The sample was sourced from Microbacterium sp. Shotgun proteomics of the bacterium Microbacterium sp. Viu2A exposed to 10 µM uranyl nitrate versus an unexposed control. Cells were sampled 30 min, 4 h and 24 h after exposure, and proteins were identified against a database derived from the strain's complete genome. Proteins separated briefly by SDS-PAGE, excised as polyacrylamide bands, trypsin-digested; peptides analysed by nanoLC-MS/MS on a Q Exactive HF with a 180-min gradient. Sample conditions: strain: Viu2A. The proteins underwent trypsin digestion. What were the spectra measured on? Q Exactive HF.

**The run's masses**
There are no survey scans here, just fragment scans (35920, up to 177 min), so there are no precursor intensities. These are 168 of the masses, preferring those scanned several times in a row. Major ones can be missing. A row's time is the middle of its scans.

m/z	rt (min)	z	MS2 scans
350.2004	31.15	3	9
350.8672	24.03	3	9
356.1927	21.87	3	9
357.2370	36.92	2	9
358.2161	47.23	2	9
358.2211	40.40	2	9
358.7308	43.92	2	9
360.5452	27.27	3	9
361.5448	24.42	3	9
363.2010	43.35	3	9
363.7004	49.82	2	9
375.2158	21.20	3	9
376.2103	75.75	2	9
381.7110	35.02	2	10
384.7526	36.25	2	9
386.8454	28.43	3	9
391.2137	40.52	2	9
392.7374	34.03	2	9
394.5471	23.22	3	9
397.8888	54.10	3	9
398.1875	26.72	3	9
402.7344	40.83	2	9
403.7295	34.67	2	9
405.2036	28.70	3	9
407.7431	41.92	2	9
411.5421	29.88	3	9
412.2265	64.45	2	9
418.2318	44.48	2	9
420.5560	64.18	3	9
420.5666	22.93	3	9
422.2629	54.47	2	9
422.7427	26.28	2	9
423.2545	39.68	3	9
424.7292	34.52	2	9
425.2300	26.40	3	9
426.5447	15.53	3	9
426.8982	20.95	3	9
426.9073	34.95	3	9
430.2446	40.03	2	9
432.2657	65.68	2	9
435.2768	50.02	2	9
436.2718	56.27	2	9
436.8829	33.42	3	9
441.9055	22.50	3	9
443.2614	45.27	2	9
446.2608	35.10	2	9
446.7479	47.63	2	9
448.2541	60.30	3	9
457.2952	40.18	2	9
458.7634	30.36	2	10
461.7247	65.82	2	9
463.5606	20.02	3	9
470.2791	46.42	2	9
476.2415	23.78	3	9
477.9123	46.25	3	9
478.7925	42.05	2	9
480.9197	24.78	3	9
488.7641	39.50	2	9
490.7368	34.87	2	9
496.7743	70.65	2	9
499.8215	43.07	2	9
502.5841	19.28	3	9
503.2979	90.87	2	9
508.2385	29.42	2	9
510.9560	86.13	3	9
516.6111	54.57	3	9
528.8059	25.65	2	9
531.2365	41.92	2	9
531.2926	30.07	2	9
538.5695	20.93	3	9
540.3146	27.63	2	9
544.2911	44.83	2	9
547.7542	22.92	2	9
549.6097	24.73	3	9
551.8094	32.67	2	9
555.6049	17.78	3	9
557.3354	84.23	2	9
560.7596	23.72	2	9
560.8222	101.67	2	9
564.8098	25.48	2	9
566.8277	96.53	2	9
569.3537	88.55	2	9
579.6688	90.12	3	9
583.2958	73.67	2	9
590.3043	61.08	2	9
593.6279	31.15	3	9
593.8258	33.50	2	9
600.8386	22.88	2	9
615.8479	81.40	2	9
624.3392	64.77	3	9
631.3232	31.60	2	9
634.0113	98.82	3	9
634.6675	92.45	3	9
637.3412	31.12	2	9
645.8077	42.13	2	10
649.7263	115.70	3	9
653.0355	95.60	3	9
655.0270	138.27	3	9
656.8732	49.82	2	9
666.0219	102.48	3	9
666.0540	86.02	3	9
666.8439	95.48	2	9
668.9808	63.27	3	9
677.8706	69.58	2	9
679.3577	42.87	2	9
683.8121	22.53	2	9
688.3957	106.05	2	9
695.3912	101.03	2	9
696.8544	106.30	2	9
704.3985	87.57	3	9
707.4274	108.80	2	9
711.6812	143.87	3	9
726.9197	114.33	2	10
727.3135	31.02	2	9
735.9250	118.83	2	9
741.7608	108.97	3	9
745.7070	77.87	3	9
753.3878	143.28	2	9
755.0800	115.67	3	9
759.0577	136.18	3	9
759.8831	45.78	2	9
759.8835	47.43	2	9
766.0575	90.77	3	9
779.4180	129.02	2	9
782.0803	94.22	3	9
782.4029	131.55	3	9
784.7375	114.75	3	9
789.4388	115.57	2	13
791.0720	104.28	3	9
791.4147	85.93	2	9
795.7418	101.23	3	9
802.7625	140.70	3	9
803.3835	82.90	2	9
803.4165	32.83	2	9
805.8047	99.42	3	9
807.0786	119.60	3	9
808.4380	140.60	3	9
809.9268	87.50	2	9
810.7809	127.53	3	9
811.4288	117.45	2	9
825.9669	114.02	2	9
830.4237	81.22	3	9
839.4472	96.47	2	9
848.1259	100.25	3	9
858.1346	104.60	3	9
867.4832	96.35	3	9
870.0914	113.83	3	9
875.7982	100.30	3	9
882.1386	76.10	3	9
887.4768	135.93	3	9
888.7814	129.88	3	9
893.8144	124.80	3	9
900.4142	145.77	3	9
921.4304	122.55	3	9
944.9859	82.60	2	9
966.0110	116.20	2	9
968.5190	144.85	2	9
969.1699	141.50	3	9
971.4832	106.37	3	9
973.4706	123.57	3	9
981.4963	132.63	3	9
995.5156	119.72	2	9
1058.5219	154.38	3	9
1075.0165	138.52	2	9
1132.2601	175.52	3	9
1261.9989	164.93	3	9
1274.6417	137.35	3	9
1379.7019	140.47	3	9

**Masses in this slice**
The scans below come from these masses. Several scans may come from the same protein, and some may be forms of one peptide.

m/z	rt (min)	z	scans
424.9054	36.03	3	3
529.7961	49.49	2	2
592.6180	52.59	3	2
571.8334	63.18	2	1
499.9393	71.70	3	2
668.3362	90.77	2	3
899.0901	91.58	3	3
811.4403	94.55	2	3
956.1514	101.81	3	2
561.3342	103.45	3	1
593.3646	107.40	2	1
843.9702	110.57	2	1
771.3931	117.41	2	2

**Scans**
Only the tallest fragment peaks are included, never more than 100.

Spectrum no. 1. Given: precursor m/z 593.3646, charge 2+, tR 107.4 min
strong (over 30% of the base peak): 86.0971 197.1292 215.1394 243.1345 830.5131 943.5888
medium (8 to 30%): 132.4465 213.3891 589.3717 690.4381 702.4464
Labelled peaks: 589.3717 -> y5; 702.4464 -> y6 +L; 830.5131 -> y8 +GA; 943.5888 -> y9 +L; 243.1345 -> b2 +IE; 215.1394 -> a2; 86.0971 -> Imm-L/I
Proposed peptides:
- IELGALLTLSR, probability 0.90
Source protein: Pseudouridine synthase (F6W70_10690, A0AAD3X8E8, Microbacterium maritypicum)

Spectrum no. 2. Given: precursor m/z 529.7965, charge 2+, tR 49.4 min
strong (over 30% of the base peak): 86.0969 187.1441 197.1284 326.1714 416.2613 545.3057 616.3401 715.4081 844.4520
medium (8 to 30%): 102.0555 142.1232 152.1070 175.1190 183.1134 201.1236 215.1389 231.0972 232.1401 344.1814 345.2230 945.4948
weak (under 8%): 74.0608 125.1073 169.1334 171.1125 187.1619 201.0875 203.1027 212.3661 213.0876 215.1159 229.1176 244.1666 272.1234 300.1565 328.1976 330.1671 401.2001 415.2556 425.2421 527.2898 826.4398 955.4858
Labelled peaks: 175.1190 -> y1 +R; 232.1401 -> y2 +G; 345.2230 -> y3 +I; 416.2613 -> y4 +A; 545.3057 -> y5 +E; 616.3401 -> y6 +A; 715.4081 -> y7 +V; 844.4520 -> y8 +E; 945.4948 -> y9 +T; 215.1389 -> b2 +LT; 344.1814 -> b3 +E; 215.1159 -> y2-NH3; 328.1976 -> y3-NH3; 527.2898 -> y5-H2O; 826.4398 -> y8-H2O; 197.1284 -> b2-H2O; 326.1714 -> b3-H2O; 425.2421 -> b4-H2O; 187.1441 -> a2; 171.1125 -> int. VA; 201.0875 -> int. AE; 201.1236 -> int. EV-CO; 203.1027 -> int. TE-CO; 213.0876 -> int. TE-H2O; 229.1176 -> int. EV; 231.0972 -> int. TE; 272.1234 -> int. AEA; 300.1565 -> int. EVA; 330.1671 -> int. TEV; 401.2001 -> int. TEVA; 74.0608 -> Imm-T; 86.0969 -> Imm-L/I; 102.0555 -> Imm-E
Proposed peptides:
- LTEVAEAIGR, probability 0.99
Source protein: N5-carboxyaminoimidazole ribonucleotide synthase (purK, A0AAD3X4E4, Microbacterium maritypicum)

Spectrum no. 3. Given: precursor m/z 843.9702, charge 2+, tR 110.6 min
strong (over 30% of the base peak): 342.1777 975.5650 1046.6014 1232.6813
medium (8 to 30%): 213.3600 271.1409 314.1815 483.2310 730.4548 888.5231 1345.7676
Labelled peaks: 975.5650 -> y9; 1046.6014 -> y10 +A; 1232.6813 -> y11 +W; 1345.7676 -> y12 +I; 271.1409 -> b4; 342.1777 -> b5 +A; 314.1815 -> a5
Proposed peptides:
- AGAAAIWASGTPVFVLR, probability 0.90
Source protein: HAD-IIA family hydrolase (NMQ05_06760, A0ACD4BAA3, Microbacterium maritypicum)

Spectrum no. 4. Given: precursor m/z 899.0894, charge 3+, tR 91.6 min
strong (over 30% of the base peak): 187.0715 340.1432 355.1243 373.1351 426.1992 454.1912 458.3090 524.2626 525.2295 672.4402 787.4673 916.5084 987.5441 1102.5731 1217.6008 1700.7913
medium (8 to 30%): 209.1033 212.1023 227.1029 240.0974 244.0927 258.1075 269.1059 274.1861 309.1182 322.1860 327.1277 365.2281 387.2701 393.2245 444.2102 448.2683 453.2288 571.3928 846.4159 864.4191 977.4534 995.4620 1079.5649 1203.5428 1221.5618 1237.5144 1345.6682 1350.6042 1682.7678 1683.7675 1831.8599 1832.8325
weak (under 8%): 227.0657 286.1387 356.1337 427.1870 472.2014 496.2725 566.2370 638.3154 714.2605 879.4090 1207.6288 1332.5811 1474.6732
Labelled peaks: 274.1861 -> y2 +VR; 387.2701 -> y3 +L; 458.3090 -> y4 +A; 571.3928 -> y5 +L; 672.4402 -> y6 +T; 787.4673 -> y7 +D; 916.5084 -> y8 +E; 987.5441 -> y9 +A; 1102.5731 -> y10 +D; 1217.6008 -> y11 +D; 1345.6682 -> y12 +Q; 1700.7913 -> y15 +PEE; 1831.8599 -> y16 +M; 187.0715 -> b2 +EG; 258.1075 -> b3 +A; 373.1351 -> b4 +D; 472.2014 -> b5 +V; 864.4191 -> b9; 995.4620 -> b10 +M; 1221.5618 -> b12 +PE; 1350.6042 -> b13 +E; 1682.7678 -> y15-H2O; 1683.7675 -> y15-NH3; 240.0974 -> b3-H2O; 355.1243 -> b4-H2O; 454.1912 -> b5-H2O; 525.2295 -> b6-H2O; 638.3154 -> b7-H2O; 846.4159 -> b9-H2O; 977.4534 -> b10-H2O; 1203.5428 -> b12-H2O; 1332.5811 -> b13-H2O; 444.2102 -> a5; 209.1033 -> int. AH; 227.1029 -> int. PE; 244.0927 -> int. QD; 269.1059 -> int. HM; 286.1387 -> int. ADV; 322.1860 -> int. IAH; 340.1432 -> int. AHM; 393.2245 -> int. AIAH; 453.2288 -> int. IAHM; 714.2605 -> int. PEEQDD
Proposed peptides:
- EGADVAIAHMPEEQDDAEDTLALVR, probability 0.99
Source protein: NAD(P)-dependent oxidoreductase (F6W70_02500, A0A4Y4B7C3, Microbacterium maritypicum)

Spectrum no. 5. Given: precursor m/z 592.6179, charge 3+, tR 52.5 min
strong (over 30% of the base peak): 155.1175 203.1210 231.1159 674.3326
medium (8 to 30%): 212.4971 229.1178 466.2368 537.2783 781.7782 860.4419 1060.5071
Labelled peaks: 466.2368 -> y4; 537.2783 -> y5 +A; 674.3326 -> y6 +H; 860.4419 -> y8 +SV; 1060.5071 -> y10 +AE; 231.1159 -> b2 +VM; 203.1210 -> a2; 229.1178 -> int. VE
Proposed peptides:
- VMVEAADAESVHAYAGR, probability 0.90
Source protein: Phosphoglucosamine mutase (glmM, A0ACD4B8E3, Microbacterium maritypicum)

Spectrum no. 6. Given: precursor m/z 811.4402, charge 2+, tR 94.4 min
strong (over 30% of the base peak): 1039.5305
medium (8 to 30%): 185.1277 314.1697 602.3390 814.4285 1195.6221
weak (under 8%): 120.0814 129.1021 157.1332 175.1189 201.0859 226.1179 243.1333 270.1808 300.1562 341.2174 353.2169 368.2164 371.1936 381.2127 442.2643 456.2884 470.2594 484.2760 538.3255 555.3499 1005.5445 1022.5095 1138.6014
Labelled peaks: 175.1189 -> y1 +R; 602.3390 -> y5; 814.4285 -> y7 +PD; 1039.5305 -> y9 +PQ; 1138.6014 -> y10 +V; 1195.6221 -> y11 +G; 185.1277 -> b2 +LA; 314.1697 -> b3 +E; 484.2760 -> b5 +LG; 1022.5095 -> y9-NH3; 157.1332 -> a2; 201.0859 -> int. AE; 226.1179 -> int. PQ; 243.1333 -> int. EL; 270.1808 -> int. LGV; 300.1562 -> int. ELG; 371.1936 -> int. AELG
Proposed peptides:
- LAELGVPQPDWAAVR, probability 0.99
Source protein: N5-carboxyaminoimidazole ribonucleotide synthase (purK, A0AAD3X4E4, Microbacterium maritypicum)

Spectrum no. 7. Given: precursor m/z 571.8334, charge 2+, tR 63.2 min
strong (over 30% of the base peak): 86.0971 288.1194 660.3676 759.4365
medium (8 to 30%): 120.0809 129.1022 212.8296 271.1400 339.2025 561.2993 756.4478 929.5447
Labelled peaks: 561.2993 -> y5; 660.3676 -> y6 +V; 759.4365 -> y7 +V; 929.5447 -> y9 +GI; 271.1400 -> b3 +VNG; 86.0971 -> Imm-L/I
Proposed peptides:
- VNGIVVSELGR, probability 0.90
Source protein: a variant or close relative of Pseudouridine synthase (F6W70_10690, A0AAD3X8E8, Microbacterium maritypicum)

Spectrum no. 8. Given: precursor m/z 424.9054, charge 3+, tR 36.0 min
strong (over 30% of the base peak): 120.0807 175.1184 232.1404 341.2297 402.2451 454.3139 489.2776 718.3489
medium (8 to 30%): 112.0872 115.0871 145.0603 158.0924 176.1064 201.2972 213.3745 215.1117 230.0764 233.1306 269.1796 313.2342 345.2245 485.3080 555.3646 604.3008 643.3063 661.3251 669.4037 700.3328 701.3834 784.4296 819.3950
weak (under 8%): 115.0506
Labelled peaks: 175.1184 -> y1 +R; 232.1404 -> y2 +G; 345.2245 -> y3 +I; 402.2451 -> y4 +G; 489.2776 -> y5 +S; 604.3008 -> y6 +D; 661.3251 -> y7 +G; 718.3489 -> y8 +G; 819.3950 -> y9 +T; 341.2297 -> b3 +RAL; 454.3139 -> b4 +I; 555.3646 -> b5 +T; 669.4037 -> b7 +GG; 784.4296 -> b8 +D; 158.0924 -> y1-NH3; 215.1117 -> y2-NH3; 700.3328 -> y8-H2O; 269.1796 -> b5-H2O^2; 313.2342 -> a3; 115.0506 -> int. GG; 145.0603 -> int. SG; 230.0764 -> int. GGD; 112.0872 -> Imm-R-NH3
Proposed peptides:
- RALITGGDSGIGR, probability 0.99
Source protein: NAD(P)-dependent oxidoreductase (F6W70_02500, A0A4Y4B7C3, Microbacterium maritypicum)

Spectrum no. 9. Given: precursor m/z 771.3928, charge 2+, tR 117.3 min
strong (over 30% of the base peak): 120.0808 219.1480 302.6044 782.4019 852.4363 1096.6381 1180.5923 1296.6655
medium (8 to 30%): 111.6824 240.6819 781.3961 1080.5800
Labelled peaks: 781.3961 -> y7; 852.4363 -> y8 +A; 1180.5923 -> y11 +TNL; 219.1480 -> a2; 120.0808 -> Imm-F
Proposed peptides:
- VFDTNLAGMLFSAR, probability 0.60
- other, probability 0.40
Source protein: NAD(P)-dependent oxidoreductase (F6W70_02500, A0A4Y4B7C3, Microbacterium maritypicum), if the peptide is right

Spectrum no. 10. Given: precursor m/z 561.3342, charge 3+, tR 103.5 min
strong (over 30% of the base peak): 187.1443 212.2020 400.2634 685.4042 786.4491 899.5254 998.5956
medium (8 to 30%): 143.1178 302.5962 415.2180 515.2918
Labelled peaks: 400.2634 -> y3 +RPK; 515.2918 -> y4 +D; 685.4042 -> y6 +GI; 786.4491 -> y7 +T; 899.5254 -> y8 +L; 998.5956 -> y9 +V; 415.2180 -> int. IDSV
Proposed peptides:
- VGIDSVLVLTGIDRPK, probability 0.90
Source protein: HAD-IIA family hydrolase (NMQ05_06760, A0ACD4BAA3, Microbacterium maritypicum)

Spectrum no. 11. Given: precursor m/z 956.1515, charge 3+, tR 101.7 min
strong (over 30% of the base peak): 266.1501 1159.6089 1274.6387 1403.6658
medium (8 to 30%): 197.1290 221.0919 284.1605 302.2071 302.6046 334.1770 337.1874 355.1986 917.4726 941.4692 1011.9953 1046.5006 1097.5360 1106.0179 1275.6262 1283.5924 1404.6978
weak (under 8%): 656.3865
Labelled peaks: 302.2071 -> y3 +IGL; 656.3865 -> y7; 221.0919 -> b2 +GY; 334.1770 -> b3 +I; 917.4726 -> b8; 1159.6089 -> b10 +EL; 1274.6387 -> b11 +D; 1403.6658 -> b12 +E; 1011.9953 -> b18^2; 1106.0179 -> b20^2 +ST; 1046.5006 -> b19-H2O^2; 197.1290 -> int. PV; 266.1501 -> int. PVS-H2O; 284.1605 -> int. PVS; 355.1986 -> int. PVSA
Proposed peptides:
- GYIEGQLRELDEKSTSTDSTPVSAIGL, probability 0.90
Source protein: DivIVA domain-containing protein (NMQ05_07210, A0ACD4B9V8, Microbacterium maritypicum)

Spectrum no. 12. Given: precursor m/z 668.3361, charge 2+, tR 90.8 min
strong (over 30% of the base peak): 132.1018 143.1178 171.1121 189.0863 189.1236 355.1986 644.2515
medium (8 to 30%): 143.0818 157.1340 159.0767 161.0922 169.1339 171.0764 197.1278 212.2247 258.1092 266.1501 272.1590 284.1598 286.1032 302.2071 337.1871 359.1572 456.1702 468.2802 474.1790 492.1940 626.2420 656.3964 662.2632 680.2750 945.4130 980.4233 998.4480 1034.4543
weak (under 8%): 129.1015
Labelled peaks: 132.1018 -> y1 +L; 189.1236 -> y2 +G; 302.2071 -> y3 +I; 656.3964 -> y7; 189.0863 -> b2 +ST; 492.1940 -> b5 +STD; 680.2750 -> b7 +ST; 1034.4543 -> b11; 171.1121 -> y2-H2O; 171.0764 -> b2-H2O; 258.1092 -> b3-H2O; 359.1572 -> b4-H2O; 474.1790 -> b5-H2O; 662.2632 -> b7-H2O; 945.4130 -> b10-H2O; 161.0922 -> a2; 159.0767 -> int. SA; 169.1339 -> int. PV-CO; 197.1278 -> int. PV; 266.1501 -> int. PVS-H2O; 272.1590 -> int. SAI; 284.1598 -> int. PVS; 355.1986 -> int. PVSA; 468.2802 -> int. PVSAI
Proposed peptides:
- STSTDSTPVSAIGL, probability 0.90
Source protein: DivIVA domain-containing protein (NMQ05_07210, A0ACD4B9V8, Microbacterium maritypicum)

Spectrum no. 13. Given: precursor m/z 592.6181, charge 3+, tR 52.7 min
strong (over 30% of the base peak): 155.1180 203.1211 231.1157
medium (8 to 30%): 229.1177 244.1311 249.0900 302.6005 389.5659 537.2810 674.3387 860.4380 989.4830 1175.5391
Same precursor as scan 5 and at about the same time. The peaks in common include that scan's b2, y5, y6 and y8.
Labelled peaks: 537.2810 -> y5; 674.3387 -> y6 +H; 860.4380 -> y8 +SV; 989.4830 -> y9 +E; 1175.5391 -> y11 +DA; 231.1157 -> b2 +VM; 203.1211 -> a2; 229.1177 -> int. VE
Proposed peptides:
- VMVEAADAESVHAYAGR, probability 0.90
Source protein: Phosphoglucosamine mutase (glmM, A0ACD4B8E3, Microbacterium maritypicum)

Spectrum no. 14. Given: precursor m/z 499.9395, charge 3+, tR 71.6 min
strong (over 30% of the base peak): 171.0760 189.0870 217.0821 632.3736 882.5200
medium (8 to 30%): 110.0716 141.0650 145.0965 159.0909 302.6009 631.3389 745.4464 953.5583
Labelled peaks: 632.3736 -> y6; 745.4464 -> y7 +L; 882.5200 -> y8 +H; 953.5583 -> y9 +A; 217.0821 -> b2 +TD; 189.0870 -> a2; 110.0716 -> Imm-H
Proposed peptides:
- TDASVAAHLSSLGLR, probability 0.90
Source protein: HAD-IIA family hydrolase (NMQ05_06760, A0ACD4BAA3, Microbacterium maritypicum)

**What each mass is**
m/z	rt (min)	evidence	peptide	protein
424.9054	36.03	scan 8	RALITGGDSGIGR	NAD(P)-dependent oxidoreductase (A0A4Y4B7C3)
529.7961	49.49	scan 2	LTEVAEAIGR	purK
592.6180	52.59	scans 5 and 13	VMVEAADAESVHAYAGR	glmM
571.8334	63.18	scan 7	VNGIVVSELGR	a variant or close relative of Pseudouridine synthase (A0AAD3X8E8)
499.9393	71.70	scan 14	TDASVAAHLSSLGLR	HAD-IIA family hydrolase (A0ACD4BAA3)
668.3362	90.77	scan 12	STSTDSTPVSAIGL	DivIVA domain-containing protein (A0ACD4B9V8)
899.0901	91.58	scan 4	EGADVAIAHMPEEQDDAEDTLALVR	NAD(P)-dependent oxidoreductase (A0A4Y4B7C3)
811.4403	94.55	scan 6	LAELGVPQPDWAAVR	purK
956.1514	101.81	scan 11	GYIEGQLRELDEKSTSTDSTPVSAIGL	DivIVA domain-containing protein (A0ACD4B9V8)
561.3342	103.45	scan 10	VGIDSVLVLTGIDRPK	HAD-IIA family hydrolase (A0ACD4BAA3)
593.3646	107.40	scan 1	IELGALLTLSR	Pseudouridine synthase (A0AAD3X8E8)
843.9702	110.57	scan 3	AGAAAIWASGTPVFVLR	HAD-IIA family hydrolase (A0ACD4BAA3)
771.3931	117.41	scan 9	VFDTNLAGMLFSAR (uncertain)	NAD(P)-dependent oxidoreductase (A0A4Y4B7C3), if the peptide is right

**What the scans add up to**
- Scans 1 and 7: 2 peptides of Pseudouridine synthase (F6W70_10690, A0AAD3X8E8, Microbacterium maritypicum) or of its close relatives.
- Scans 2 and 6: 2 peptides of N5-carboxyaminoimidazole ribonucleotide synthase (purK, A0AAD3X4E4, Microbacterium maritypicum). These scans cover residues 107-121 and 226-235 of its 374 residues.
- Scans 3, 10 and 14: 3 peptides of HAD-IIA family hydrolase (NMQ05_06760, A0ACD4BAA3, Microbacterium maritypicum). These scans cover residues 61-75, 237-252 and 316-332 of its 345 residues.
- Scans 4 and 8: 2 peptides of NAD(P)-dependent oxidoreductase (F6W70_02500, A0A4Y4B7C3, Microbacterium maritypicum). These scans cover residues 52-64 and 73-97 of its 294 residues. Scan 9 may belong here too.
- Scans 11 and 12: 2 peptides of DivIVA domain-containing protein (NMQ05_07210, A0ACD4B9V8, Microbacterium maritypicum). These scans cover residues 172-198 of its 198 residues.